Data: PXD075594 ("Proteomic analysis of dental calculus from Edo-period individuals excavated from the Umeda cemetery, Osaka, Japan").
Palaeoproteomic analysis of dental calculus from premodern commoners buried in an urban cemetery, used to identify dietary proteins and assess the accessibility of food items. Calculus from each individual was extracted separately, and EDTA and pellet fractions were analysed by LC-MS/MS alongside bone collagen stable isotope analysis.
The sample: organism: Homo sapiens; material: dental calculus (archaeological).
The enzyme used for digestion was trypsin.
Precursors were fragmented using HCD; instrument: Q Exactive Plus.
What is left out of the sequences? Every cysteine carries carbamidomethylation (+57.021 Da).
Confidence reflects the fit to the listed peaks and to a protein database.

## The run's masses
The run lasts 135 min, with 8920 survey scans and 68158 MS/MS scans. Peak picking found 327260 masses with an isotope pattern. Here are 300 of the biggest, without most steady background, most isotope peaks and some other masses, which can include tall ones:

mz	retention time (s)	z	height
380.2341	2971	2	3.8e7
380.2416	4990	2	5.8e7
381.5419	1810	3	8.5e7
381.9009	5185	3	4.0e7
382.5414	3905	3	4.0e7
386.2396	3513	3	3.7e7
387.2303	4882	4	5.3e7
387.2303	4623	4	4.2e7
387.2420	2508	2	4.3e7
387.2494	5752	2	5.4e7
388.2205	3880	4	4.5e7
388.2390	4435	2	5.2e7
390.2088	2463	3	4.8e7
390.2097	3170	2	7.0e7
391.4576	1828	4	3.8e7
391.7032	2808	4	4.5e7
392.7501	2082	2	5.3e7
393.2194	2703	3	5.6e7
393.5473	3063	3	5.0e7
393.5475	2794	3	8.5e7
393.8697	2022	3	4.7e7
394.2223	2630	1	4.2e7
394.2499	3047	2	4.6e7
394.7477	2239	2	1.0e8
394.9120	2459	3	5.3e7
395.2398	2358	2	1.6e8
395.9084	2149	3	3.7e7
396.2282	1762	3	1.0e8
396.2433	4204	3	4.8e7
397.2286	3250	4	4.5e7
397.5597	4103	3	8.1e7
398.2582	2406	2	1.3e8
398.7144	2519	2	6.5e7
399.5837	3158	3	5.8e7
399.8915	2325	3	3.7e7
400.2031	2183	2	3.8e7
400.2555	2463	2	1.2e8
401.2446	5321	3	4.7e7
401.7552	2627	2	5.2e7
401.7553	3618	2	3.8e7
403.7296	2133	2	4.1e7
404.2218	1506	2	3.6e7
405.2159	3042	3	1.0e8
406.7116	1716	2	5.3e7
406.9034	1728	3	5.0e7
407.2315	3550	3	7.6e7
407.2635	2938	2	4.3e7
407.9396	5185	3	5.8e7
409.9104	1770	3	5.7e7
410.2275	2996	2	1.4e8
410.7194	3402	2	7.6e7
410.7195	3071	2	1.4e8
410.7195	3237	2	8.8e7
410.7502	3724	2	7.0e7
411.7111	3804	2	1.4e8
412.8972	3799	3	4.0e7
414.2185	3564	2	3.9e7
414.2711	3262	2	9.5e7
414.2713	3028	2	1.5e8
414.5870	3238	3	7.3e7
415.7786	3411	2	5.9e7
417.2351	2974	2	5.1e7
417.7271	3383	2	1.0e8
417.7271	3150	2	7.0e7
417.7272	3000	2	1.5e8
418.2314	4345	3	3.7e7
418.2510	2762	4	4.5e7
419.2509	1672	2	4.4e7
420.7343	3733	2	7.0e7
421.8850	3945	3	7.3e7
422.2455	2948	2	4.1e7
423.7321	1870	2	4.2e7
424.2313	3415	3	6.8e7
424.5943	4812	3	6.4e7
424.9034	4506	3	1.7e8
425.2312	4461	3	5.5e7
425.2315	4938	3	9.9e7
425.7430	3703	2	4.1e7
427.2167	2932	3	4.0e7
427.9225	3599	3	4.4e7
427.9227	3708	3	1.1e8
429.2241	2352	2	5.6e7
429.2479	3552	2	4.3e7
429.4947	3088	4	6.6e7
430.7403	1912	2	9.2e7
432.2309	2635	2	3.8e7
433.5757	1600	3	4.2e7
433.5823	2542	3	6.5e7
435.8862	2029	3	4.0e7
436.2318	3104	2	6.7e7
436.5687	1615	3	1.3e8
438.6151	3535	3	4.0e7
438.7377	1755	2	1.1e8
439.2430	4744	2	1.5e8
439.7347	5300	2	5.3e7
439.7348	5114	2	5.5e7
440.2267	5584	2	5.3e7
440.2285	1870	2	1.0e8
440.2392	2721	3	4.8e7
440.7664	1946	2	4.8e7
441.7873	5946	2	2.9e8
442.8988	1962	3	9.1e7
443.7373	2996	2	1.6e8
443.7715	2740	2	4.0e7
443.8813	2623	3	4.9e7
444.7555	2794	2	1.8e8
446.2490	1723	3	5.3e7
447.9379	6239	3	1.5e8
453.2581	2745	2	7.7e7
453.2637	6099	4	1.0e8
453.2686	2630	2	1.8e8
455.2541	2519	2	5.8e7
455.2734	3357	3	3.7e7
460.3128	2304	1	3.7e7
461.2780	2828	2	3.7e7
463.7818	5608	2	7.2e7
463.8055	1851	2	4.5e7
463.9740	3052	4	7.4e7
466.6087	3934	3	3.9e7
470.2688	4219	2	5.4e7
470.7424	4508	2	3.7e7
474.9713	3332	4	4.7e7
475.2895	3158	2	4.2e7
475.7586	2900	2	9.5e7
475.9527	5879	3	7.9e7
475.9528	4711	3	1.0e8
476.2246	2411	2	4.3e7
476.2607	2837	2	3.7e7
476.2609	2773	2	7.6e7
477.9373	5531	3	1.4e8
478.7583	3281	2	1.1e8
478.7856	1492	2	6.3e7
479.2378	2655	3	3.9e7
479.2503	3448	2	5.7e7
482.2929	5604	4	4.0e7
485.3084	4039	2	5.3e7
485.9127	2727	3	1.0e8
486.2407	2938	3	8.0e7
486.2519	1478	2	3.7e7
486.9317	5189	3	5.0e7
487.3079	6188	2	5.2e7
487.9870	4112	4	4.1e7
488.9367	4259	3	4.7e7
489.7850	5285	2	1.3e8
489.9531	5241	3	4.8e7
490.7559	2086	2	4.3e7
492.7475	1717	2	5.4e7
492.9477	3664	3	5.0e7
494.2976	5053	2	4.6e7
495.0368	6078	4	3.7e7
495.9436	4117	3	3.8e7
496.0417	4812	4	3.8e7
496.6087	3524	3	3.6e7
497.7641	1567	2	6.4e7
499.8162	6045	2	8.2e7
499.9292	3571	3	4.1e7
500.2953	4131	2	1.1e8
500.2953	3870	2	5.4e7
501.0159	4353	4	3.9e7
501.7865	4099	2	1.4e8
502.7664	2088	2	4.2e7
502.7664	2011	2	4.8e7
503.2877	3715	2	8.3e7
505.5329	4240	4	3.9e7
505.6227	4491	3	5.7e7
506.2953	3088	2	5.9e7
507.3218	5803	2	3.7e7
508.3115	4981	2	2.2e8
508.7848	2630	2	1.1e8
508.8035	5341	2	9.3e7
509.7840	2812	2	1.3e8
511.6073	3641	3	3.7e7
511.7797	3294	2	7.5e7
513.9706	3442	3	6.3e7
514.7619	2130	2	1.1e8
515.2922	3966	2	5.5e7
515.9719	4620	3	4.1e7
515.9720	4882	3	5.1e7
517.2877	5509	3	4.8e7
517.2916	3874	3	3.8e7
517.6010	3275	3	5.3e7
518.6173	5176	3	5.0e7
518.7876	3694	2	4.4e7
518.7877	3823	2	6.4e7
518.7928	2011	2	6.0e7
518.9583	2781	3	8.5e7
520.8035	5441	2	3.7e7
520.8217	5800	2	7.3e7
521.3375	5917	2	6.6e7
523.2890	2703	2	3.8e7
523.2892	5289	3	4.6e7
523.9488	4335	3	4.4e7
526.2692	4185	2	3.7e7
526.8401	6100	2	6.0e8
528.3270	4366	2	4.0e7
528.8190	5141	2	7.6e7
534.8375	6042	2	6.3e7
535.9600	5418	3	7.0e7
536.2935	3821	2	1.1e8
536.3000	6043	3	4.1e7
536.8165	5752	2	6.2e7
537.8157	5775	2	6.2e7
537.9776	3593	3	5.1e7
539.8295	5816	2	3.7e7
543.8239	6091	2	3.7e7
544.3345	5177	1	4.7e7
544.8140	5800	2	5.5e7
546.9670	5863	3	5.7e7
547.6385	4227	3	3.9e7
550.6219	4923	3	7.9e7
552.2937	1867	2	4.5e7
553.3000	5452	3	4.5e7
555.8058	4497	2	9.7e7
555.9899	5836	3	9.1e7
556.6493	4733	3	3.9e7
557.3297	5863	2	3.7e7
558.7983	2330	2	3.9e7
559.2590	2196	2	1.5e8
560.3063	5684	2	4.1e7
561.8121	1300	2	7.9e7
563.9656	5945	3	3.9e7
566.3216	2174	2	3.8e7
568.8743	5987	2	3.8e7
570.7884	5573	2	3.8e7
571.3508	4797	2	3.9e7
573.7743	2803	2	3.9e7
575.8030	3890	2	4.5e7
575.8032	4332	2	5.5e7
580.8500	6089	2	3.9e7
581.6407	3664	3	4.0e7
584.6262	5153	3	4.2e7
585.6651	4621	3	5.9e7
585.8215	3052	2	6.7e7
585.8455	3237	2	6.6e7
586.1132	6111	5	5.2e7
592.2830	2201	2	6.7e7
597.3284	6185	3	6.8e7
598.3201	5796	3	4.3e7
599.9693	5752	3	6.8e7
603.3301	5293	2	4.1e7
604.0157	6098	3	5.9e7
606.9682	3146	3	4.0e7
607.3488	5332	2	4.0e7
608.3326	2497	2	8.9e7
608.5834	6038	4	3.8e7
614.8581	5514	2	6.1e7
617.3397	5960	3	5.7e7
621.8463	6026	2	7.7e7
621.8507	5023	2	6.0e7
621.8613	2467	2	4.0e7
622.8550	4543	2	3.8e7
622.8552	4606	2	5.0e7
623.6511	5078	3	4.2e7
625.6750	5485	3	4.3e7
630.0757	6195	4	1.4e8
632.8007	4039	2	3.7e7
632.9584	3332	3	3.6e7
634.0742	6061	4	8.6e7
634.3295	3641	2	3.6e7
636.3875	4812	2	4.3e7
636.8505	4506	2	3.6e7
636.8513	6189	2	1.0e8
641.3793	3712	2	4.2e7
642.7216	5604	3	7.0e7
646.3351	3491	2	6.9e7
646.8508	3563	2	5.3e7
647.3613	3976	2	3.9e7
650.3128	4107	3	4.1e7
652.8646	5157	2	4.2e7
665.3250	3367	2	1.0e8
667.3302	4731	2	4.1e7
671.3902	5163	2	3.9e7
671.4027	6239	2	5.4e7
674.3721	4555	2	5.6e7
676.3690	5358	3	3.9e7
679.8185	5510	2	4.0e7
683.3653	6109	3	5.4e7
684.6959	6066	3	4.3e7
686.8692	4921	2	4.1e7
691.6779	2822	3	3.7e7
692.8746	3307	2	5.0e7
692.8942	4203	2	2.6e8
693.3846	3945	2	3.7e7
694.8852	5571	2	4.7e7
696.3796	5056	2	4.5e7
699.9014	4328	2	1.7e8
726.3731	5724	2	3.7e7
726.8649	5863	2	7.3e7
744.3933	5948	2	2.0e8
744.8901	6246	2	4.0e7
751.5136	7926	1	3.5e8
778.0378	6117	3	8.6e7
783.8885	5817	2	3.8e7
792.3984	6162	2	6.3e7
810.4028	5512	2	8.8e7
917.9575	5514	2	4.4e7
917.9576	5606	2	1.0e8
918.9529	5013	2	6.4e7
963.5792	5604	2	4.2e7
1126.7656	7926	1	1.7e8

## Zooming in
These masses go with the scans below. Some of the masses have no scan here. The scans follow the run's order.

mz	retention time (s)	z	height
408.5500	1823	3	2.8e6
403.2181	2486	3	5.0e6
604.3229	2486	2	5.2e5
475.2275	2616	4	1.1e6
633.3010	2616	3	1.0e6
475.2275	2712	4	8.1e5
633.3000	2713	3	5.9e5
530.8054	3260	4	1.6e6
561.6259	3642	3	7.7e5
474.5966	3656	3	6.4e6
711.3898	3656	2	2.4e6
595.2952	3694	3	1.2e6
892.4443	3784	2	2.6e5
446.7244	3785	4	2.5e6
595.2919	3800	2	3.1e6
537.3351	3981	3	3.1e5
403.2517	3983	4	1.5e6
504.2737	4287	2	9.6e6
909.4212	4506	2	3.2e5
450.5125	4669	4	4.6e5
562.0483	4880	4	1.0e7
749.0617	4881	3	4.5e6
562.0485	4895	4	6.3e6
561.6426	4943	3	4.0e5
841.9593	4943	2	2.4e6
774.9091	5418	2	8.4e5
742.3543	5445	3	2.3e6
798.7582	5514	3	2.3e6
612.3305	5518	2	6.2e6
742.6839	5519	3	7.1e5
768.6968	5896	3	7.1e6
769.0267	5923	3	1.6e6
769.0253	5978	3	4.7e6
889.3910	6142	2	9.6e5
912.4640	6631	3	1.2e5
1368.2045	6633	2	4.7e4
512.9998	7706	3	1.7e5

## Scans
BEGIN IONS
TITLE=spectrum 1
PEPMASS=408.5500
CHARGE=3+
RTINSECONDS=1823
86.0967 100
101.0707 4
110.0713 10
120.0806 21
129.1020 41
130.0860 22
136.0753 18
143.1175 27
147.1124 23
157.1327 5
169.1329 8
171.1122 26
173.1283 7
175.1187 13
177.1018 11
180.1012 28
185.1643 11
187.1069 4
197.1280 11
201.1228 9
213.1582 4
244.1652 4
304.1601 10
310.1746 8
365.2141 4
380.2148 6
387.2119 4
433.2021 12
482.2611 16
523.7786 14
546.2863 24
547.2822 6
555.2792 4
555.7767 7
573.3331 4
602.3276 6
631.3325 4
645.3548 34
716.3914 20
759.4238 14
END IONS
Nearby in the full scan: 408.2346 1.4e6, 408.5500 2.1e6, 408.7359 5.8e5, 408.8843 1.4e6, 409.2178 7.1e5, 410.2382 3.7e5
Best hit: LM[+15.9949]GFGHRVYK (confident, 99%)
Ions assigned:
86.0967: imm. L/I
129.1020: y1-H2O
147.1124: y1
130.0860: y1-NH3
120.0806: imm. F
136.0753: imm. Y
482.2611: y8(2+)
523.7786: y9-CH4SO(2+)
759.4238: y6
197.1280: b2-CH4SO
110.0713: imm. H
310.1746: y2
555.7767: y9(2+)
380.2148: y6(2+)

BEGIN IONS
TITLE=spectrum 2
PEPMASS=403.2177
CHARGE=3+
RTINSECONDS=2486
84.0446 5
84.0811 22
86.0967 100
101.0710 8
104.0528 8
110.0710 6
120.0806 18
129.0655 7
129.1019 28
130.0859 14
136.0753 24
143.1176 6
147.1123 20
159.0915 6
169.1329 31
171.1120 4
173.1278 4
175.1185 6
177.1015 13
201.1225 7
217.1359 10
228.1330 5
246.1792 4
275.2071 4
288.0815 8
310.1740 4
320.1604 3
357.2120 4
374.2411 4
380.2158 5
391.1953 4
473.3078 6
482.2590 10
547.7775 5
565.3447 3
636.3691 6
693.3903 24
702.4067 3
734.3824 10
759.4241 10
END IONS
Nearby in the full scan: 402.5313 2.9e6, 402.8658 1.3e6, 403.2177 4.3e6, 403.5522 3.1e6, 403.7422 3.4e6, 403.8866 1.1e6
Against scan 1, this peptide measures about 16.00 Da lighter. Shared peaks include scan 1's y1, y2, y6, y6(2+) and y8(2+). Shifted by that mass, divided by the ion's charge: that scan's y9(2+) to 547.7775.
Best hit: LMGFGHRVYK (confident, 99%)
Ions assigned:
86.0967: imm. L/I
129.1019: y1-H2O
136.0753: imm. Y
84.0811: imm. K-NH3
147.1123: y1
120.0806: imm. F
130.0859: y1-NH3
759.4241: y6
217.1359: a2
482.2590: y8(2+)
104.0528: imm. M
110.0710: imm. H
547.7775: y9(2+)
380.2158: y6(2+)
310.1740: y2
391.1953: b7-H2O(2+)
565.3447: y4
702.4067: y5

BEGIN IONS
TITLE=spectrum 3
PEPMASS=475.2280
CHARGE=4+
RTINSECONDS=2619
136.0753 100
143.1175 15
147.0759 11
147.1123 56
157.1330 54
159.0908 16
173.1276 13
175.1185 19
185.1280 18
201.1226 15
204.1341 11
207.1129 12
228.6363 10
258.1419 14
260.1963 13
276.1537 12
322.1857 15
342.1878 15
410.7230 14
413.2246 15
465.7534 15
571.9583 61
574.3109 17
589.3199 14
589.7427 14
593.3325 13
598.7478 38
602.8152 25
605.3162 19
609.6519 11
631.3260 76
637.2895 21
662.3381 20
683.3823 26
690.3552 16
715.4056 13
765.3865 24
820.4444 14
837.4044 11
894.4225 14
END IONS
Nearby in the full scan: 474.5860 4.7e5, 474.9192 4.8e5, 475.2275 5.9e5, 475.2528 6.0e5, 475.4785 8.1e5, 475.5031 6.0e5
Best hit: GRQAAEDHSEDIEEALK (fairly confident, 90%)
Ions assigned:
147.1123: y1
598.7478: b11(2+)
413.2246: b4
342.1878: b3
589.3199: y5
589.7427: b11-H2O(2+)
260.1963: y2
207.1129: b4(2+)

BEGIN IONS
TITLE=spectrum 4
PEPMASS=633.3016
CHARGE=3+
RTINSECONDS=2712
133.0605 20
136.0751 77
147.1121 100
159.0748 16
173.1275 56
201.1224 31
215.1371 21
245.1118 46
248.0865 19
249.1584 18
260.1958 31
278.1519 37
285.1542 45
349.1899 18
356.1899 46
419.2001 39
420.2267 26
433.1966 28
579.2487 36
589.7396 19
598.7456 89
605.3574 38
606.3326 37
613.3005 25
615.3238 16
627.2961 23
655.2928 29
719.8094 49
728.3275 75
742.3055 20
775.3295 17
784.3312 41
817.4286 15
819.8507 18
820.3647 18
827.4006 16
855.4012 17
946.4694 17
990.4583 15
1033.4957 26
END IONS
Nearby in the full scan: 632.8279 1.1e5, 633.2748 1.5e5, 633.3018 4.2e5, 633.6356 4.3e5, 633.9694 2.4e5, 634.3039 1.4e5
The same neutral mass as scan 3, in a different charge state, but 2 min later. The peaks in common include that scan's b11(2+), y1 and y2.
Best hit: GRQAAEDHSEDIEEALK (confident, 99%)
Ions assigned:
147.1121: y1
598.7456: b11(2+)
728.3275: b7
719.8094: b13(2+)
784.3312: b14(2+)
260.1958: y2
655.2928: b12(2+)
433.1966: b8(2+)
1033.4957: y9
613.3005: b6
627.2961: prec-H2O(3+)
589.7396: b11-H2O(2+)
819.8507: b15(2+)
946.4694: y8
775.3295: b14-H2O(2+)
817.4286: y7

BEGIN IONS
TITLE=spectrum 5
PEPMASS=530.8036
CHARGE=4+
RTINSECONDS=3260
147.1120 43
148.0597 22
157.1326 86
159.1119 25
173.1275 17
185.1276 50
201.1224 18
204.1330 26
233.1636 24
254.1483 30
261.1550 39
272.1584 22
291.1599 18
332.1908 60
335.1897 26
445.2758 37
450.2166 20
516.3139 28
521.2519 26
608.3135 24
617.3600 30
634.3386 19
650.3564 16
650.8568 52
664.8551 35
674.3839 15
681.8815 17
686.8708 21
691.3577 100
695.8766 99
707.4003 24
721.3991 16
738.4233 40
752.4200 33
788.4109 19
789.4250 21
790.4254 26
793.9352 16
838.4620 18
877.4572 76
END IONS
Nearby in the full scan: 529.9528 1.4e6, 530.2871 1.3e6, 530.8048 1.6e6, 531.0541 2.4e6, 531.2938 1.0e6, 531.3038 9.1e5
Best hit: VSREHTVTRVAPGLTAIAGGK (fairly confident, 90%)
Ions assigned:
695.8766: b13(2+)
332.1908: y4
147.1120: y1
261.1550: y3
445.2758: y5
752.4200: b14(2+)
254.1483: internal GLT-H2O
617.3600: y7
516.3139: y6
204.1330: y2
159.1119: a2
707.4003: prec(3+)
272.1584: internal GLT
686.8708: b13-H2O(2+)
838.4620: b16(2+)
793.9352: b15-H2O(2+)
674.3839: y20(3+)

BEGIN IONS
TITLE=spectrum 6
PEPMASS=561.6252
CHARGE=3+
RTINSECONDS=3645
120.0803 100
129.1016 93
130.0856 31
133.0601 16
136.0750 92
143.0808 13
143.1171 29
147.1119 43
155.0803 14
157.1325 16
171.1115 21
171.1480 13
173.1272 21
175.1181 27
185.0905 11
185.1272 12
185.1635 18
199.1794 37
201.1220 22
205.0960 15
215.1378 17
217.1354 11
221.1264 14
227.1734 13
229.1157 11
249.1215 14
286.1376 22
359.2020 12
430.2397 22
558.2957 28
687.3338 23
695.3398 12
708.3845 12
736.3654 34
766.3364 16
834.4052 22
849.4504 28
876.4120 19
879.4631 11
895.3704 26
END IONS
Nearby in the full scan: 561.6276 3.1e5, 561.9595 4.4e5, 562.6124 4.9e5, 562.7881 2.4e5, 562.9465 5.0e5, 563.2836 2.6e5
Best hit: AAGATHGGLIFEQASPR (confident, 99%)
Ions assigned:
120.0803: imm. F
736.3654: b9
558.2957: y5
849.4504: b10
175.1181: y1
687.3338: y6
834.4052: y7
430.2397: y4
143.0808: b2
359.2020: y3

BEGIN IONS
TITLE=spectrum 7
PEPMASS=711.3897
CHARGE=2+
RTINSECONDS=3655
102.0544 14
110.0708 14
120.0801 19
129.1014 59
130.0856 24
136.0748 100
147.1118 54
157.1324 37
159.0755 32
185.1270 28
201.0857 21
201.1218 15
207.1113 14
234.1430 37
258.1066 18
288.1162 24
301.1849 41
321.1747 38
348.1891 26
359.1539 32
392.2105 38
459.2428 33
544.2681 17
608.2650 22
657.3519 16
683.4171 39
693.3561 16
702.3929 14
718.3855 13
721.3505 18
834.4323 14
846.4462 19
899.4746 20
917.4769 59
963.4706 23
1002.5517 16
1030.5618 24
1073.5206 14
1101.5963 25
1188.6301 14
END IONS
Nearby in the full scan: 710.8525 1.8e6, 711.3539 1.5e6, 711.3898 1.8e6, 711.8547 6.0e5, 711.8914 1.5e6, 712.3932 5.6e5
Best hit: TRELFAQAIASSK (confident, 99%)
Ions assigned:
129.1014: y1-H2O
917.4769: b8
147.1118: y1
392.2105: y4
321.1747: y3
234.1430: y2
459.2428: b8(2+)
1101.5963: b10
1030.5618: b9
130.0856: y1-NH3
899.4746: b8-H2O
846.4462: b7
120.0801: imm. F
102.0544: imm. E
1188.6301: b11
718.3855: b6

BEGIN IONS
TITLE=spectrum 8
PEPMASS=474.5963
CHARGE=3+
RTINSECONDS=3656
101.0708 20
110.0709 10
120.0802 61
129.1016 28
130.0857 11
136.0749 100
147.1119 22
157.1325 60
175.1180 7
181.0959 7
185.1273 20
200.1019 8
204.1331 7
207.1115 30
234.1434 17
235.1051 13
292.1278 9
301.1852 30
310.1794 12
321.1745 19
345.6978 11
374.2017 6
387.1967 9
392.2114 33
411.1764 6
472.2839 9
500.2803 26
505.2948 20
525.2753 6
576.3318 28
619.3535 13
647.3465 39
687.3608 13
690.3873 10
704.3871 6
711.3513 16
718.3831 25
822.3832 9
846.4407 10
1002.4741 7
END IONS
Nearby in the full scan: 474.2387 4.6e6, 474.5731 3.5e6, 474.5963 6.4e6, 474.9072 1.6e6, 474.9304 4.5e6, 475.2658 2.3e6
The same neutral mass as scan 7, at another charge and at about the same time. The peaks in common include scan 7's b6, b7, y1, y2, y3 and y4.
Best hit: TRELFAQAIASSK (confident, 99%)
Ions assigned:
120.0802: imm. F
647.3465: b5
392.2114: y4
576.3318: y6
129.1016: y1-H2O
500.2803: b4
718.3831: b6
147.1119: y1
101.0708: imm. Q
505.2948: y5
321.1745: y3
234.1434: y2
619.3535: a5
687.3608: y7-NH3
130.0857: y1-NH3
690.3873: a6
846.4407: b7
472.2839: a4
387.1967: b3
200.1019: internal AQ
374.2017: y4-H2O
704.3871: y7
Looks chimeric with: ALYAYQWSHPGK (3+), giving b2 185.1273, y2 204.1331, y3 301.1852, y5 525.2753, y6 711.3513, y8 1002.4741

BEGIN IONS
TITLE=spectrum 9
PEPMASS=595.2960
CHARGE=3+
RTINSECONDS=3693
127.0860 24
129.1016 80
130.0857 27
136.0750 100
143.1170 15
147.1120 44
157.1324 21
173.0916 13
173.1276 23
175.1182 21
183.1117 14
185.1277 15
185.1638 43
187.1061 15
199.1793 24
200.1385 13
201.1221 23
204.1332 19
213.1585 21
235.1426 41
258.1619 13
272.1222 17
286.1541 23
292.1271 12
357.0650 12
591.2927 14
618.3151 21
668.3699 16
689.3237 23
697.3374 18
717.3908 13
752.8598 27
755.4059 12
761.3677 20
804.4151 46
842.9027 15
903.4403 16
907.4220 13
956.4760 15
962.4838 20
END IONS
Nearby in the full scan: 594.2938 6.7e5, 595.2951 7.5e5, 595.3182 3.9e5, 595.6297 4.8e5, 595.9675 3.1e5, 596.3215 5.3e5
Best hit: VYQVNWFRKDEDGK (fairly confident, 90%)
Ions assigned:
136.0750: imm. Y
129.1016: y1-H2O
147.1120: y1
235.1426: a2
752.8598: y12-NH3(2+)
130.0857: y1-NH3
761.3677: y12(2+)
204.1332: y2
697.3374: y11(2+)
842.9027: y13(2+)
187.1061: y2-NH3

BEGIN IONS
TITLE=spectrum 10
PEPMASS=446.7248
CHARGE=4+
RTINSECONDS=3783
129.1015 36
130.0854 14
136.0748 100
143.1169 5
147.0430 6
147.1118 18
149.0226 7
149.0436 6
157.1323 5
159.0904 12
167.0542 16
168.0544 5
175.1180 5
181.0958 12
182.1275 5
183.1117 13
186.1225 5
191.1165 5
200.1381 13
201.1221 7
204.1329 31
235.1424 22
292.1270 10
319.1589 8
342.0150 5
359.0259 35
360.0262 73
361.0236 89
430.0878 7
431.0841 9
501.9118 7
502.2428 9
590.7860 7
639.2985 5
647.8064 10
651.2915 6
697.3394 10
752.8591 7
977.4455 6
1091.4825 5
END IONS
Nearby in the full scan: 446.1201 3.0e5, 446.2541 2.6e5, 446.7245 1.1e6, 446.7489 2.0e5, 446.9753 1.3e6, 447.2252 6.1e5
Same neutral mass as scan 9, in a different charge state. Shared peaks include scan 9's y1, y2 and y11(2+).
Best hit: VYQVNWFRKDEDGK (fairly confident, 90%)
Ions assigned:
136.0748: imm. Y
129.1015: y1-H2O
204.1329: y2
235.1424: a2
147.1118: y1
130.0854: y1-NH3
159.0904: imm. W
697.3394: y11(2+)
647.8064: y10(2+)
319.1589: y3
752.8591: y12-NH3(2+)
590.7860: y9(2+)
186.1225: y2-H2O
639.2985: y10-NH3(2+)

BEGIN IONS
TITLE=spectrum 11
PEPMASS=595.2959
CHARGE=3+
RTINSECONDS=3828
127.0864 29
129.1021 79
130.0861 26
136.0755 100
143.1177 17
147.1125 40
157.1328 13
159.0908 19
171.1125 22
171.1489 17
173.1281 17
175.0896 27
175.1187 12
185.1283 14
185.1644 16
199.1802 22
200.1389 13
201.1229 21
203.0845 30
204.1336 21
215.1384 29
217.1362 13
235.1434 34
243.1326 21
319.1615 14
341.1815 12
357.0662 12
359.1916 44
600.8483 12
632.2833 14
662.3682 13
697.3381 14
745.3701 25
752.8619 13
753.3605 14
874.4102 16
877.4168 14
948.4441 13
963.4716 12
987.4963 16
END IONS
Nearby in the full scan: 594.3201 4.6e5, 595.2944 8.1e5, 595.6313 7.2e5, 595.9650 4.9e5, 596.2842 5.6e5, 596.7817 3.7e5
The same precursor as scan 9, but 2 min later. The peaks in common include scan 9's y1, y2 and y11(2+).
Best hit: VYQVNWFRKDEDGK (fairly confident, 90%)
Ions assigned:
136.0755: imm. Y
129.1021: y1-H2O
147.1125: y1
235.1434: a2
130.0861: y1-NH3
204.1336: y2
159.0908: imm. W
753.3605: y12-NH3(2+) iso1
319.1615: y3
697.3381: y11(2+)
752.8619: y12-NH3(2+)

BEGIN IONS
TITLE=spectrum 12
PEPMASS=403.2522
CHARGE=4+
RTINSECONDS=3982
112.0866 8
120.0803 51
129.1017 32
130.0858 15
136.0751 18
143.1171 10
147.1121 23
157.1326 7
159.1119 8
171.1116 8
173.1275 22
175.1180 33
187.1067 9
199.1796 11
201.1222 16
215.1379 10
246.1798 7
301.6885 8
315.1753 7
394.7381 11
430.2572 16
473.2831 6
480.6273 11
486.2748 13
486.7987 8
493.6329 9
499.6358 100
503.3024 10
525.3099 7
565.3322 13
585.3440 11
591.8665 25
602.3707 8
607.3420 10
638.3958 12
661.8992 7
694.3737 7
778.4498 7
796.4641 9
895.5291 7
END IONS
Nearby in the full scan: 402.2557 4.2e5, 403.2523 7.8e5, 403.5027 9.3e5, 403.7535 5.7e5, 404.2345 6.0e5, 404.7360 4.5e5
Best hit: IGTRPLLASVVATRR (confident, 99%)
Ions assigned:
499.6358: y14(3+)
175.1180: y1
591.8665: y11(2+)
430.2572: y8(2+)
486.2748: y4-NH3
638.3958: b6
394.7381: y7(2+)
585.3440: y5-NH3
480.6273: y13(3+)
143.1171: a2
503.3024: y4
187.1067: internal SV
486.7987: y9(2+)
112.0866: imm. R-NH3
159.1119: internal SV-CO
602.3707: y5
301.6885: y5(2+)
171.1116: b2
315.1753: internal GTR
525.3099: b5

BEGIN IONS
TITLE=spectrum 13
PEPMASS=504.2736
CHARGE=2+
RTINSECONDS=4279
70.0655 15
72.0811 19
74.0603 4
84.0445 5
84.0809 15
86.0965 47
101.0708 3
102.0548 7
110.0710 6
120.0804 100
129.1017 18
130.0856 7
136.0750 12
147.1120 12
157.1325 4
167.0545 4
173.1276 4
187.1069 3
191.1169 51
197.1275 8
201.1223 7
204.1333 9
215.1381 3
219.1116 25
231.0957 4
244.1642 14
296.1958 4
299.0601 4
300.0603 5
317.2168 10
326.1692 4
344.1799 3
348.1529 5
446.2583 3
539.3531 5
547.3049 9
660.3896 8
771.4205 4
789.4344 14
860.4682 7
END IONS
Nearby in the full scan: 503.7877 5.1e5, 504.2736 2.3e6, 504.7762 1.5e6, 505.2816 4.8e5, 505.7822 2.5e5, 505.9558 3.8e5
Best hit: FAELTELGK (confident, 99%)
Ions assigned:
120.0804: imm. F
191.1169: a2
86.0965: imm. L/I
219.1116: b2
129.1017: y1-H2O
84.0809: imm. K-NH3
789.4344: y7
147.1120: y1
317.2168: y3
204.1333: y2
547.3049: y5
660.3896: y6
197.1275: internal LT-H2O
860.4682: y8
130.0856: y1-NH3
102.0548: imm. E
84.0445: imm. E-H2O
348.1529: b3
74.0603: imm. T
771.4205: y7-H2O
326.1692: internal ELT-H2O
231.0957: internal TE
446.2583: y4
187.1069: y2-NH3
344.1799: internal ELT
215.1381: internal LT

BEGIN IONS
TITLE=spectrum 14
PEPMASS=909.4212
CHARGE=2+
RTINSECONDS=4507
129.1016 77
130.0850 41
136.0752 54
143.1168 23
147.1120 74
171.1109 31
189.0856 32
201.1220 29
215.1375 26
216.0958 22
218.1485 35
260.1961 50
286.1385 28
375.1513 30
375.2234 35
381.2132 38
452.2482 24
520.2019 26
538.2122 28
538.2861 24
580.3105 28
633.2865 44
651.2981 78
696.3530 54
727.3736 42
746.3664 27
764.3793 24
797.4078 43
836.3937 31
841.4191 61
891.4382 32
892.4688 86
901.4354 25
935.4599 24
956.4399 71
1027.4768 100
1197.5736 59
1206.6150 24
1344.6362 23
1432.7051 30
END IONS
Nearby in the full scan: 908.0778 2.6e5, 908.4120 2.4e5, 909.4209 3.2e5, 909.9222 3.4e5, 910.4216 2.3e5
Best hit: STGEVM[+15.9949]GLADNFGAAYAK (confident, 99%)
Ions assigned:
1027.4768: y10
129.1016: y1-H2O
147.1120: y1
956.4399: y9
841.4191: y8
1197.5736: y12
136.0752: imm. Y
727.3736: y7
130.0850: y1-NH3
381.2132: y3
218.1485: y2
189.0856: b2
171.1109: internal GL
375.1513: b4
201.1220: y2-NH3
580.3105: y6
286.1385: internal GEV
452.2482: y4
1344.6362: y13
143.1168: internal GL-CO

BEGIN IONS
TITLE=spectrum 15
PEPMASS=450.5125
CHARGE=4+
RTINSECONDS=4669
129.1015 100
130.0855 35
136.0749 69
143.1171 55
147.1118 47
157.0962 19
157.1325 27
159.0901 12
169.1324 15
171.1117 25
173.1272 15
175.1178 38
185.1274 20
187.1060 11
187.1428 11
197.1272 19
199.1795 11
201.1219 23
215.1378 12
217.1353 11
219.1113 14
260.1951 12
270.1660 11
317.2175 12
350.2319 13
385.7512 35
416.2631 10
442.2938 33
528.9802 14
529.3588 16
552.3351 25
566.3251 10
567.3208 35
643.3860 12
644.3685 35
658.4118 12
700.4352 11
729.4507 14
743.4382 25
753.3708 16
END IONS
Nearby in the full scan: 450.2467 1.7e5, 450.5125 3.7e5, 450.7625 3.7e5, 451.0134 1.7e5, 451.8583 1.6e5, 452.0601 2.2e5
Best hit: VDRPVEGYLAVAVVRR (confident, 99%)
Ions assigned:
136.0749: imm. Y
175.1178: y1
385.7512: y7(2+)
567.3208: b5
442.2938: y8(2+)
552.3351: y10(2+)
529.3588: y4
528.9802: y14(3+)
350.2319: y6(2+)
187.1060: a2

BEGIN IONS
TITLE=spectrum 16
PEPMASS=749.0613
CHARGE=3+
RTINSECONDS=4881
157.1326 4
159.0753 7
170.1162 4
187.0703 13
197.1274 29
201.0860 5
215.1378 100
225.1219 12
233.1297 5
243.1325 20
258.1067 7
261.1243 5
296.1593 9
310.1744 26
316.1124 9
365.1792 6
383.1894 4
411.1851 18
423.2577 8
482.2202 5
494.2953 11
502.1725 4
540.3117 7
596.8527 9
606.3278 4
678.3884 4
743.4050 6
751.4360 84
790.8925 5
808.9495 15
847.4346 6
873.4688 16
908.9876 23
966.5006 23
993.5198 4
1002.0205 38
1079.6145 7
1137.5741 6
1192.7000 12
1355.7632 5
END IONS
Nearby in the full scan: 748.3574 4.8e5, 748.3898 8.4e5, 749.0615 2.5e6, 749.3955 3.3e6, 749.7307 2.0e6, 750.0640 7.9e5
Best hit: EIADAEDPAAKREELIALYK (fairly confident, 90%)
Ions assigned:
215.1378: a2
751.4360: y13(2+)
1002.0205: y18(2+)
310.1744: y2
908.9876: y16(2+)
966.5006: y17(2+)
243.1325: b2
411.1851: b4-H2O
873.4688: y15(2+)
808.9495: y14(2+)
187.0703: internal AD
225.1219: b2-H2O
494.2953: y4
296.1593: b3-H2O
316.1124: internal DAE
423.2577: y3
258.1067: internal ADA
159.0753: internal AD-CO
201.0860: internal AE
482.2202: b5-H2O

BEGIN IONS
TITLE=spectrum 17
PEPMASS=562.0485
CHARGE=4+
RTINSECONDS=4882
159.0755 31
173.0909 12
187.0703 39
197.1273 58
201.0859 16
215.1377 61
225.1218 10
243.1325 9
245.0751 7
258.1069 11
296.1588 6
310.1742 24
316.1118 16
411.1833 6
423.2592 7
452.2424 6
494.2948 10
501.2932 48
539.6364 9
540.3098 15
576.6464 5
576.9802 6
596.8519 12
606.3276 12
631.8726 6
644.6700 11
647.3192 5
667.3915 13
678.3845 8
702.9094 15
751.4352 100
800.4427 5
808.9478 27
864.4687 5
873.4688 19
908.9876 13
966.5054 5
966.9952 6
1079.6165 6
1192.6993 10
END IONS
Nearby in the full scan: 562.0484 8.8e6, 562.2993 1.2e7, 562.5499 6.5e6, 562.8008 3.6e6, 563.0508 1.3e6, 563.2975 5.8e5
Same neutral mass as scan 16, at another charge and at about the same time. Recurring here: that scan's y2, y3, y4, y13(2+), y14(2+), y15(2+), y16(2+) and y17(2+).
Best hit: EIADAEDPAAKREELIALYK (confident, 99%)
Ions assigned:
751.4352: y13(2+)
215.1377: a2
501.2932: y13(3+)
187.0703: internal AD
159.0755: internal AD-CO
808.9478: y14(2+)
310.1742: y2
873.4688: y15(2+)
316.1118: internal DAE
201.0859: internal AE
702.9094: y12(2+)
667.3915: y11(2+)
908.9876: y16(2+)
606.3276: y16(3+)
173.0909: internal AE-CO
644.6700: y17(3+)
258.1069: internal ADA
225.1218: b2-H2O
494.2948: y4
539.6364: y14(3+)
243.1325: b2
245.0751: internal ED
423.2592: y3
296.1588: b3-H2O
631.8726: y10(2+)
411.1833: b4-H2O
966.5054: y17(2+)
800.4427: y14-NH3(2+)
864.4687: y15-H2O(2+)

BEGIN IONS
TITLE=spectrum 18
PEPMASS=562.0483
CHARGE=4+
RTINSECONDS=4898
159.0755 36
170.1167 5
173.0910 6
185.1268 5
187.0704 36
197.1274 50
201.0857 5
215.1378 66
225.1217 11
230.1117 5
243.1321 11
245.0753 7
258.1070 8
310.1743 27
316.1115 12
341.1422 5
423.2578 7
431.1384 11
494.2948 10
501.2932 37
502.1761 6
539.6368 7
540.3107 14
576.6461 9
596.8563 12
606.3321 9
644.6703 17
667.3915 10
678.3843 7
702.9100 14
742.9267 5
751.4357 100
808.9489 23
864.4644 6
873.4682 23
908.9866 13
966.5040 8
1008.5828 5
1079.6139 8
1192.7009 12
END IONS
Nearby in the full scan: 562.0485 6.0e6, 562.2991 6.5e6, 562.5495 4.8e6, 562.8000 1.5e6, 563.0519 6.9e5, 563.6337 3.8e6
Same precursor as scan 17 and at about the same time. Recurring here: scan 17's y13(3+), y14(2+), y14(3+), y15(2+), y16(2+), y16(3+), y17(2+) and y17(3+).
Best hit: EIADAEDPAAKREELIALYK (confident, 99%)
Ions assigned:
751.4357: y13(2+)
215.1378: a2
501.2932: y13(3+)
159.0755: internal AD-CO
187.0704: internal AD
310.1743: y2
873.4682: y15(2+)
808.9489: y14(2+)
644.6703: y17(3+)
702.9100: y12(2+)
908.9866: y16(2+)
316.1115: internal DAE
225.1217: b2-H2O
243.1321: b2
431.1384: internal DAED
667.3915: y11(2+)
494.2948: y4
606.3321: y16(3+)
966.5040: y17(2+)
258.1070: internal ADA
423.2578: y3
539.6368: y14(3+)
245.0753: internal ED
864.4644: y15-H2O(2+)
173.0910: internal AE-CO
201.0857: internal AE
742.9267: y13-NH3(2+)
185.1268: internal IA

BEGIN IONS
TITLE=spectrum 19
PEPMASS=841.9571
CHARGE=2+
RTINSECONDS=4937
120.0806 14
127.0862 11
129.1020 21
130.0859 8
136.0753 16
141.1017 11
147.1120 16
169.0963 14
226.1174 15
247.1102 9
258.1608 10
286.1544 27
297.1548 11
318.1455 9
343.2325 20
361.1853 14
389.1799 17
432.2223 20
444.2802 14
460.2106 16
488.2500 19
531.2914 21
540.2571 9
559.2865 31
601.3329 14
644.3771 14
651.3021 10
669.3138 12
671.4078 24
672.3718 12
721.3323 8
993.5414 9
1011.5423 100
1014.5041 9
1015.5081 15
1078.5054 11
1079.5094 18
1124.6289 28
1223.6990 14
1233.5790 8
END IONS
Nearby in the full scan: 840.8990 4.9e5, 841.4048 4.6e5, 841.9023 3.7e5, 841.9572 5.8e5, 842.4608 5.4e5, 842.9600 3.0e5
Best hit: APAGYVLPAGDGAVTPVK (confident, 99%)
Ions assigned:
1011.5423: y11
559.2865: b6
1124.6289: y12
671.4078: y7
129.1020: y1-H2O
531.2914: a6
343.2325: y3
488.2500: internal PAGYV
389.1799: internal PAGY
147.1120: y1
136.0753: imm. Y
226.1174: internal PAG
644.3771: a7
169.0963: b2
444.2802: y4
1223.6990: y13
601.3329: internal PAGYVL
672.3718: b7
141.1017: a2
297.1548: b4
993.5414: y11-H2O
130.0859: y1-NH3

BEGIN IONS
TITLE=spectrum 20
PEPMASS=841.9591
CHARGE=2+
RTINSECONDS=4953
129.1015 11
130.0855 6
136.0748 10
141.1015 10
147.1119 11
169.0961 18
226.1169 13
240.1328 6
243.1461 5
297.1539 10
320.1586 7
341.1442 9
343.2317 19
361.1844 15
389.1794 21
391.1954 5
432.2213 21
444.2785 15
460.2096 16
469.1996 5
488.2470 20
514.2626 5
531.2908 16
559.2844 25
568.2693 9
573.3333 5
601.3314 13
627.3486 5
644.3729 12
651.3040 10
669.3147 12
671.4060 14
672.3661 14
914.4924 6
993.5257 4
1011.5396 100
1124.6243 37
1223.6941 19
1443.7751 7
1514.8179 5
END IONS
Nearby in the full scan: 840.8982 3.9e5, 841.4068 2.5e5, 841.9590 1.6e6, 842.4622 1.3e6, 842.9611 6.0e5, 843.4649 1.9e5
The same precursor as scan 19 and at about the same time. Recurring here: scan 19's b7, y1, y3, y4, y7, y11, y12 and y13.
Best hit: APAGYVLPAGDGAVTPVK (confident, 99%)
Ions assigned:
1011.5396: y11
1124.6243: y12
559.2844: b6
389.1794: internal PAGY
488.2470: internal PAGYV
343.2317: y3
1223.6941: y13
169.0961: b2
531.2908: a6
444.2785: y4
671.4060: y7
672.3661: b7
601.3314: internal PAGYVL
226.1169: internal PAG
644.3729: a7
129.1015: y1-H2O
147.1119: y1
136.0748: imm. Y
141.1015: a2
297.1539: b4
341.1442: internal PAGD
320.1586: internal GYV
1443.7751: y15
240.1328: b3
914.4924: y10
130.0855: y1-NH3
1514.8179: y16
469.1996: internal PAGDGA
391.1954: internal AGYV
993.5257: y11-H2O

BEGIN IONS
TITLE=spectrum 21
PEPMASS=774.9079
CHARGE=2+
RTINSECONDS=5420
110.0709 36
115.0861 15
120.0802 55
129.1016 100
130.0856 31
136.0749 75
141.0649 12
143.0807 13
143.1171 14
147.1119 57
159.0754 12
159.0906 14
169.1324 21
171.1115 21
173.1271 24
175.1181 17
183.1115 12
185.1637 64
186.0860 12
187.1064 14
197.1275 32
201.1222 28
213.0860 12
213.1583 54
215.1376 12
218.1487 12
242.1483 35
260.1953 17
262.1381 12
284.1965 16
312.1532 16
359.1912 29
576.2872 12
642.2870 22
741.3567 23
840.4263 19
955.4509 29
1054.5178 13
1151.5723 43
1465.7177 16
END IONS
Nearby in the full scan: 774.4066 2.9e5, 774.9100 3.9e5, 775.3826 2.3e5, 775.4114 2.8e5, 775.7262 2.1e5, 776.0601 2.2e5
Best hit: LVANPVDVVTYCAK (confident, 99%)
Ions assigned:
129.1016: y1-H2O
136.0749: imm. Y
185.1637: a2
147.1119: y1
213.1583: b2
1151.5723: y10
197.1275: internal PV
130.0856: y1-NH3
955.4509: y8
201.1222: y2-NH3
741.3567: y6
642.2870: y5
171.1115: internal VA
169.1324: internal PV-CO
840.4263: y7
312.1532: internal PVD
284.1965: b3
143.1171: internal VA-CO
1054.5178: y9
218.1487: y2
576.2872: y10(2+)
186.0860: internal AN

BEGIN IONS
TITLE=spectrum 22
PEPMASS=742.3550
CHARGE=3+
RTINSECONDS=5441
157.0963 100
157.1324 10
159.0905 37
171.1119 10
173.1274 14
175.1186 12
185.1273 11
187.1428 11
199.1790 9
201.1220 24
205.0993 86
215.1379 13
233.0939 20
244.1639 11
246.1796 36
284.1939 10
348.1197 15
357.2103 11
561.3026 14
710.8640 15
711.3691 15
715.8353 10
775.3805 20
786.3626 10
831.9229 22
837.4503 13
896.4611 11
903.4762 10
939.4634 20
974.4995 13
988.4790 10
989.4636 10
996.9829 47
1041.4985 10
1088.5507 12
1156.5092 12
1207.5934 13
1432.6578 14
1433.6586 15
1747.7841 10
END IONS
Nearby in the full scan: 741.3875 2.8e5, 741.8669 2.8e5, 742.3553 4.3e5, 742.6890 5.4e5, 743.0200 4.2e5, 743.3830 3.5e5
Best hit: TMDSQIEGRPSADYLWEVK (confident, 99%)
Ions assigned:
205.0993: a2
996.9829: y17(2+)
159.0905: imm. W
246.1796: y2
831.9229: y14(2+)
939.4634: y16(2+)
775.3805: y13(2+)
233.0939: b2
711.3691: y12(2+) iso1
348.1197: b3
710.8640: y12(2+)
561.3026: y4
1207.5934: y10
837.4503: y6
357.2103: y3-H2O

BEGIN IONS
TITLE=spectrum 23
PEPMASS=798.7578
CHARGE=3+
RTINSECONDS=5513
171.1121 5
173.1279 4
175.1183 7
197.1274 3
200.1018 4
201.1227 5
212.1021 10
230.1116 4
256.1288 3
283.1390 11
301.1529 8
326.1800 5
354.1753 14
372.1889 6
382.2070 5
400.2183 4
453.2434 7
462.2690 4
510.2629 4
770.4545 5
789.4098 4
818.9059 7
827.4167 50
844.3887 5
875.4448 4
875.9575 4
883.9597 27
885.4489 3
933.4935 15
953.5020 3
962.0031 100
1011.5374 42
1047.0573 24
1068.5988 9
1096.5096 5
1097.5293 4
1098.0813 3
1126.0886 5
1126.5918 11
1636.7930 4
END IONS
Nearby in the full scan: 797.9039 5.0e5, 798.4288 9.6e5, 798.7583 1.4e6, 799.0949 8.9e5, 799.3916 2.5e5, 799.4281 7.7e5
Best hit: AAGTAVGVLPGGRLTVENAYAYSR as its M+1 isotope (fairly confident, 90%)
Ions assigned:
962.0031: y18(2+)
827.4167: y15(2+)
1011.5374: y19(2+)
883.9597: y16(2+)
1047.0573: y20(2+)
933.4935: y17(2+)
354.1753: b5-H2O
283.1390: b4-H2O
1126.5918: y22(2+) iso1
212.1021: internal PGG
301.1529: b4
818.9059: y15-NH3(2+)
175.1183: y1
453.2434: b6-H2O
372.1889: b5
844.3887: y7
1126.0886: y22(2+)
171.1121: internal AV
201.1227: internal TV
200.1018: b3
875.4448: y16-NH3(2+)
173.1279: internal TV-CO
1636.7930: y15-NH3
230.1116: internal AGT
510.2629: b7-H2O

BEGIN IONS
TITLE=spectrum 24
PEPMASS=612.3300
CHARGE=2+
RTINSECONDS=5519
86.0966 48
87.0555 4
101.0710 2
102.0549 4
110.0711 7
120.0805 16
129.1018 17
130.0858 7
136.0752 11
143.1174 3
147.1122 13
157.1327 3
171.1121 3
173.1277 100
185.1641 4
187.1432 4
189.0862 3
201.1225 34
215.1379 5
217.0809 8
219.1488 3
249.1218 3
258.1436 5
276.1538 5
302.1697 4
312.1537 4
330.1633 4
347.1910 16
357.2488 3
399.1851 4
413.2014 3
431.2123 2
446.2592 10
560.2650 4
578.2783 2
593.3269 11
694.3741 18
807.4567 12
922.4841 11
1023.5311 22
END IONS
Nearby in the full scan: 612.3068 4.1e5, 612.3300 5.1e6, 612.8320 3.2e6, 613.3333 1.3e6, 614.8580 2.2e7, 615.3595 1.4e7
Best hit: SLTDLTFVAEK (confident, 99%)
Ions assigned:
173.1277: a2
86.0966: imm. L/I
201.1225: b2
1023.5311: y9
694.3741: y6
129.1018: y1-H2O
347.1910: y3
120.0805: imm. F
147.1122: y1
807.4567: y7
922.4841: y8
593.3269: y5
446.2592: y4
217.0809: internal TD
130.0858: y1-NH3
258.1436: y2-H2O
276.1538: y2
215.1379: internal LT
302.1697: b3
330.1633: y3-NH3
102.0549: imm. E
187.1432: internal LT-CO
399.1851: b4-H2O
189.0862: internal TD-CO
143.1174: internal VA-CO
249.1218: internal TF
171.1121: internal VA
431.2123: internal TDLT

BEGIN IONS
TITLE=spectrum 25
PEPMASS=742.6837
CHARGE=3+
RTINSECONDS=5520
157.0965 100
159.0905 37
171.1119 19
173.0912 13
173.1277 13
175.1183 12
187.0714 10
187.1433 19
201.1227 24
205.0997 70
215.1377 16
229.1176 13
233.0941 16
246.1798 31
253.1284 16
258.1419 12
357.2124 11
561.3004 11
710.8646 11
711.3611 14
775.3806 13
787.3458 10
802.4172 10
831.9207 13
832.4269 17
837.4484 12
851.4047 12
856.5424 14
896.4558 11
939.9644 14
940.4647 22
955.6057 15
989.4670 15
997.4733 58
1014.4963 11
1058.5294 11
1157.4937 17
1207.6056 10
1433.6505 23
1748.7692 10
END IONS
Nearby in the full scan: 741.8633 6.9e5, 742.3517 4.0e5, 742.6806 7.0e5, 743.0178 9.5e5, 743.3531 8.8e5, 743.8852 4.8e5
Relative to scan 22, the neutral mass is about 0.99 Da heavier. Recurring here: that scan's b2, y2, y4, y6, y10, y12(2+), y13(2+) and y14(2+). Shifted by that mass, divided by the ion's charge: scan 22's y16(2+) to 939.9644, y17(2+) to 997.4733.
Best hit: TMDSQ[+0.9840]IEGRPSADYLWEVK (confident, 98%)
Ions assigned:
205.0997: a2
997.4733: y17(2+)
159.0905: imm. W
246.1798: y2
201.1227: internal EV-CO
940.4647: y16(2+) iso1
832.4269: y14(2+) iso1
233.0941: b2
711.3611: y12(2+) iso1
939.9644: y16(2+)
229.1176: internal EV
831.9207: y14(2+)
775.3806: y13(2+)
837.4484: y6
710.8646: y12(2+)
896.4558: y15(2+)
357.2124: y3-H2O
561.3004: y4
187.0714: internal EG
1207.6056: y10

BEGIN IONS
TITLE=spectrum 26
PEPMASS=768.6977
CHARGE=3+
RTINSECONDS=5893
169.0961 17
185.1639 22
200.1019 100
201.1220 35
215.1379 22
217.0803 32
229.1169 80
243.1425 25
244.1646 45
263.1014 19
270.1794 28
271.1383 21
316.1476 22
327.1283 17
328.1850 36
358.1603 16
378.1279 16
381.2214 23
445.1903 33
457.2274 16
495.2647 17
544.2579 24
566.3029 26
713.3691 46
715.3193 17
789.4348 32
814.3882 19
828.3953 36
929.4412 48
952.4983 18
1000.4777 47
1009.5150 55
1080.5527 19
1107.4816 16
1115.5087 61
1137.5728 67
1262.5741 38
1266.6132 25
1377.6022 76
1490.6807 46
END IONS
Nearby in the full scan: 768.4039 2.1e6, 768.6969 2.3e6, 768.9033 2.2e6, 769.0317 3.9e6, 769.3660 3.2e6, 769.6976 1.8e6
Best hit: AAGASEVEVIDFDATDFANHPK (confident, 99%)
Ions assigned:
200.1019: b3
229.1169: internal EV
1377.6022: y12
1115.5087: y10
929.4412: y8
1000.4777: y9
1490.6807: y13
713.3691: y6
244.1646: y2
1262.5741: y11
828.3953: y7
328.1850: internal VEV
201.1220: internal EV-CO
445.1903: internal SEVE
217.0803: internal SE
566.3029: y5
243.1425: a4
381.2214: y3
316.1476: internal SEV
271.1383: b4
263.1014: internal DF
814.3882: b9
495.2647: y4
715.3193: b8
358.1603: internal EVE
457.2274: internal EVEV
378.1279: internal DFD

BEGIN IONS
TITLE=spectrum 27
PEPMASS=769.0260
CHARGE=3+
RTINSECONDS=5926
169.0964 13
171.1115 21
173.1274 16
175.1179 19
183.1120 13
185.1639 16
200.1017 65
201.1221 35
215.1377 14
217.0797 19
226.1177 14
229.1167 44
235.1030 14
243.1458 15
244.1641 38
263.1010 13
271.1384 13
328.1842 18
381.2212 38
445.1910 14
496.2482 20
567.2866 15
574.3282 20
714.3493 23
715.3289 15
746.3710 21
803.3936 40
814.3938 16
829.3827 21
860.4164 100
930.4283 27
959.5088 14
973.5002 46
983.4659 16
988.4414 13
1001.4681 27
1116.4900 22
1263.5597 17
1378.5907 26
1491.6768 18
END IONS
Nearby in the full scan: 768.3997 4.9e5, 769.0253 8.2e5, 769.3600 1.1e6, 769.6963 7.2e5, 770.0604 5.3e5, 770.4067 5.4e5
Against scan 26, the neutral mass is about 0.98 Da heavier. Shared peaks include that scan's b3, b4, b8, b9, y2 and y3. Moved by the same mass: that scan's y4 to 496.2482, y5 to 567.2866, y6 to 714.3493, y7 to 829.3827, y8 to 930.4283.
Best hit: AAGASEVEVIDFDATDFAN[+0.9840]HPK (confident, 99%)
Ions assigned:
200.1017: b3
229.1167: internal EV
381.2212: y3
244.1641: y2
201.1221: internal EV-CO
930.4283: y8
1001.4681: y9
1378.5907: y12
714.3493: y6
1116.4900: y10
829.3827: y7
496.2482: y4
217.0797: internal SE
1491.6768: y13
328.1842: internal VEV
1263.5597: y11
814.3938: b9
983.4659: y9-H2O
715.3289: b8
567.2866: y5
243.1458: a4
445.1910: internal SEVE
263.1010: internal DF
271.1384: b4

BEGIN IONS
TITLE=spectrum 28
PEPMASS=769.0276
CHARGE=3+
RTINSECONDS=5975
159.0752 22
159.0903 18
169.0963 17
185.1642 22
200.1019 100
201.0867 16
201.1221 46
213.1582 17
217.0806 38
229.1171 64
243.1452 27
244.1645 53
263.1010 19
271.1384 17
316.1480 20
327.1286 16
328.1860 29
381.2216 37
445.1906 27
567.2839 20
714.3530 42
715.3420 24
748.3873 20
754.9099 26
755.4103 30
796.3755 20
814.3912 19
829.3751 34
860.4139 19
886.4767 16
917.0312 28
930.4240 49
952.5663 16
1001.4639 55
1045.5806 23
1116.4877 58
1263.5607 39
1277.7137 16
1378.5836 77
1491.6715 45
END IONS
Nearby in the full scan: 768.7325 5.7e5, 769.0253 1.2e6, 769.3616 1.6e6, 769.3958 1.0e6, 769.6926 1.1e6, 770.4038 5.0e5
The same precursor as scan 27. Shared peaks include scan 27's y6, y7, y8, y9, y10, y11, y12 and y13.
Best hit: AAGASEVEVIDFDATDFAN[+0.9840]HPK (confident, 98%)
Ions assigned:
200.1019: b3
1378.5836: y12
229.1171: internal EV
1116.4877: y10
1001.4639: y9
244.1645: y2
930.4240: y8
201.1221: internal EV-CO
1491.6715: y13
714.3530: y6
1263.5607: y11
217.0806: internal SE
381.2216: y3
829.3751: y7
328.1860: internal VEV
243.1452: a4
445.1906: internal SEVE
159.0752: internal AS
185.1642: internal VI-CO
316.1480: internal SEV
567.2839: y5
796.3755: b9-H2O
263.1010: internal DF
814.3912: b9
271.1384: b4
213.1582: internal VI

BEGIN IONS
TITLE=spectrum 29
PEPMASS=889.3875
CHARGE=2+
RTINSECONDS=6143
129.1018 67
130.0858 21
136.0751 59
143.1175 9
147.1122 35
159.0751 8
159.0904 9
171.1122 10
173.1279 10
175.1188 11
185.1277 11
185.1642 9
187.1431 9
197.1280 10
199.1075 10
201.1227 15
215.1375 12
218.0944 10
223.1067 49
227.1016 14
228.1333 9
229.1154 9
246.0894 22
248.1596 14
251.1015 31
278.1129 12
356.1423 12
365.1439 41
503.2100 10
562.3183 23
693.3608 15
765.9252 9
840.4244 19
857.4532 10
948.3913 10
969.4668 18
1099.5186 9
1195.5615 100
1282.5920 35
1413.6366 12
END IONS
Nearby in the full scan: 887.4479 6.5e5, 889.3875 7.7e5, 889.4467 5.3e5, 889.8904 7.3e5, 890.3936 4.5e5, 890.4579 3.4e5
Best hit: SYNMSPEEFMSQVTK (fairly confident, 90%)
Ions assigned:
1195.5615: y10
129.1018: y1-H2O
136.0751: imm. Y
223.1067: a2
365.1439: b3
147.1122: y1
1282.5920: y11
251.1015: b2
562.3183: y5
246.0894: internal NM
130.0858: y1-NH3
840.4244: y7
969.4668: y8
693.3608: y6
201.1227: internal VT
248.1596: y2
227.1016: internal PE
278.1129: internal YN
1413.6366: y12
356.1423: internal PEE
173.1279: internal VT-CO
199.1075: internal PE-CO
218.0944: internal NM-CO
503.2100: internal PEEF
228.1333: internal QV

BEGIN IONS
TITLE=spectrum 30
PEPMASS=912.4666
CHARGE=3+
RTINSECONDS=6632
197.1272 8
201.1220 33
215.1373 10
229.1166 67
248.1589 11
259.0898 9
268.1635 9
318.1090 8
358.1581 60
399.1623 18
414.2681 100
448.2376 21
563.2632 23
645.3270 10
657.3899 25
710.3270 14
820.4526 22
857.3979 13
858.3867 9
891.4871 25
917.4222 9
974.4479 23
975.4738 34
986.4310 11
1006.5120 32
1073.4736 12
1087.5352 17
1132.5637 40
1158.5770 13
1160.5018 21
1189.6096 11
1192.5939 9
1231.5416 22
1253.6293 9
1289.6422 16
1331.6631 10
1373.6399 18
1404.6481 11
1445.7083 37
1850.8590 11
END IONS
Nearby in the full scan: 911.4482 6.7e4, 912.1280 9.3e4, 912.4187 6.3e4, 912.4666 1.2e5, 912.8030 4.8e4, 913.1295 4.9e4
Best hit: VEELPELRTTYNPWDAYGSVPGLK as its M+1 isotope (fairly confident, 90%)
Ions assigned:
414.2681: y4
229.1166: b2
358.1581: b3
1132.5637: y20(2+)
1445.7083: b12
201.1220: a2
1006.5120: y10
657.3899: y7
891.4871: y9
820.4526: y8
399.1623: internal PWD
1289.6422: y12
1331.6631: b11
645.3270: y12(2+)
268.1635: internal PGL
1192.5939: y11
1253.6293: y22(2+)
259.0898: internal EE
197.1272: internal VP

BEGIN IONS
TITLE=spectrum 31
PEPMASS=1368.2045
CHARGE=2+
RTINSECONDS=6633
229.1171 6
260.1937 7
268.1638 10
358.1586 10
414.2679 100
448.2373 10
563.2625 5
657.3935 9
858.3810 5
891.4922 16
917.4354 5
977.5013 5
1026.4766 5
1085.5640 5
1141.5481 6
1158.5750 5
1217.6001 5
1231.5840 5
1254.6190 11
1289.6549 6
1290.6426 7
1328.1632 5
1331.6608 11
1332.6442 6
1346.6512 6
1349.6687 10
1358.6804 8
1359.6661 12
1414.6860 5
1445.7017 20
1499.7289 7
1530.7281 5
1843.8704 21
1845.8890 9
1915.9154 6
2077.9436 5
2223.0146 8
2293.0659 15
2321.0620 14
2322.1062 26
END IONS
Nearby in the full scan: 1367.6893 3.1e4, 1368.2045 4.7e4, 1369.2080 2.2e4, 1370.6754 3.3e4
Best hit: VEELPELRTTYNPWDAYGSVPGLK as its M+1 isotope (fairly confident, 90%)
Ions assigned:
414.2679: y4
1843.8704: b15
1445.7017: b12
891.4922: y9
2321.0620: b20
1331.6608: b11
358.1586: b3
268.1638: internal PGL
657.3935: y7
1358.6804: prec-H2O(2+)
260.1937: y2
1289.6549: y12
229.1171: b2
2077.9436: b17

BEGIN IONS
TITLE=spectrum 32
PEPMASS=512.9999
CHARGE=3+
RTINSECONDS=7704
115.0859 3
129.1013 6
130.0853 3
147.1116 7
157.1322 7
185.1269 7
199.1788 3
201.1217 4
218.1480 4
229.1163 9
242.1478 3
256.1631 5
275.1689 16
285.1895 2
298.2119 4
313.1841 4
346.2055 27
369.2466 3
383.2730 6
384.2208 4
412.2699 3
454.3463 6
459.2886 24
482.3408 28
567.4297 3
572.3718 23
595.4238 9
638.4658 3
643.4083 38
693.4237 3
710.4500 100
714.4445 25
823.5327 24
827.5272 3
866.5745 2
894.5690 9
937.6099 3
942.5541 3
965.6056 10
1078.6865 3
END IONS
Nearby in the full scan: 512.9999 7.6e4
Best hit: RLLVLDLAALIAGAK (confident, 99%)
Ions assigned:
710.4500: b6
643.4083: y7
482.3408: b4
346.2055: y4
714.4445: y8
823.5327: b7
459.2886: y5
572.3718: y6
275.1689: y3
965.6056: b9
595.4238: b5
229.1163: internal LD
894.5690: b8
147.1116: y1
185.1269: internal LA
157.1322: internal LA-CO
383.2730: b3
129.1013: y1-H2O
454.3463: a4
256.1631: internal LAA
201.1217: y2-NH3
298.2119: b5(2+)
313.1841: internal IAGA
218.1480: y2
693.4237: b6-NH3
942.5541: y10
827.5272: y9
130.0853: y1-NH3
412.2699: b7(2+)
567.4297: a5
937.6099: a9
242.1478: internal IAG
1078.6865: b10
369.2466: internal LAAL
866.5745: a8

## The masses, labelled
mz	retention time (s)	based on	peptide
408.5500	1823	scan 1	LM[+15.9949]GFGHRVYK
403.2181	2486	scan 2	LMGFGHRVYK
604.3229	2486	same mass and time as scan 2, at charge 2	LMGFGHRVYK
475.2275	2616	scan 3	GRQAAEDHSEDIEEALK
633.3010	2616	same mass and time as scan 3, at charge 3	GRQAAEDHSEDIEEALK
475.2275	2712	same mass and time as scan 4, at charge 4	GRQAAEDHSEDIEEALK
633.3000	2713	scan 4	GRQAAEDHSEDIEEALK
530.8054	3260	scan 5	VSREHTVTRVAPGLTAIAGGK
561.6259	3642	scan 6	AAGATHGGLIFEQASPR
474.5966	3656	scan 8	TRELFAQAIASSK
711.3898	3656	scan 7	TRELFAQAIASSK
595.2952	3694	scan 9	VYQVNWFRKDEDGK
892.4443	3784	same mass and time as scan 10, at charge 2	VYQVNWFRKDEDGK
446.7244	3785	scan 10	VYQVNWFRKDEDGK
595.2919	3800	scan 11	VYQVNWFRKDEDGK
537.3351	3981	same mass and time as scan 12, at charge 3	IGTRPLLASVVATRR
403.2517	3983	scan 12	IGTRPLLASVVATRR
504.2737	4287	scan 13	FAELTELGK
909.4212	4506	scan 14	STGEVM[+15.9949]GLADNFGAAYAK
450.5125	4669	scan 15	VDRPVEGYLAVAVVRR
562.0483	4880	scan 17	EIADAEDPAAKREELIALYK
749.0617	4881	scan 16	EIADAEDPAAKREELIALYK
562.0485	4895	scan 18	EIADAEDPAAKREELIALYK
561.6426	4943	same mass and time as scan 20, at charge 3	APAGYVLPAGDGAVTPVK
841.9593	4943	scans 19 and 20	APAGYVLPAGDGAVTPVK
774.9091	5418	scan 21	LVANPVDVVTYCAK
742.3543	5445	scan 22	TMDSQIEGRPSADYLWEVK
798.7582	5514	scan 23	AAGTAVGVLPGGRLTVENAYAYSR as its M+1 isotope
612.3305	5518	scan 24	SLTDLTFVAEK
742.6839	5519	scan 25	TMDSQ[+0.9840]IEGRPSADYLWEVK
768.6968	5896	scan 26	AAGASEVEVIDFDATDFANHPK
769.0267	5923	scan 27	AAGASEVEVIDFDATDFAN[+0.9840]HPK
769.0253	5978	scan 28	AAGASEVEVIDFDATDFAN[+0.9840]HPK
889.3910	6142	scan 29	SYNMSPEEFMSQVTK
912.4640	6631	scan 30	VEELPELRTTYNPWDAYGSVPGLK as its M+1 isotope
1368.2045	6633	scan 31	VEELPELRTTYNPWDAYGSVPGLK as its M+1 isotope
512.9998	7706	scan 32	RLLVLDLAALIAGAK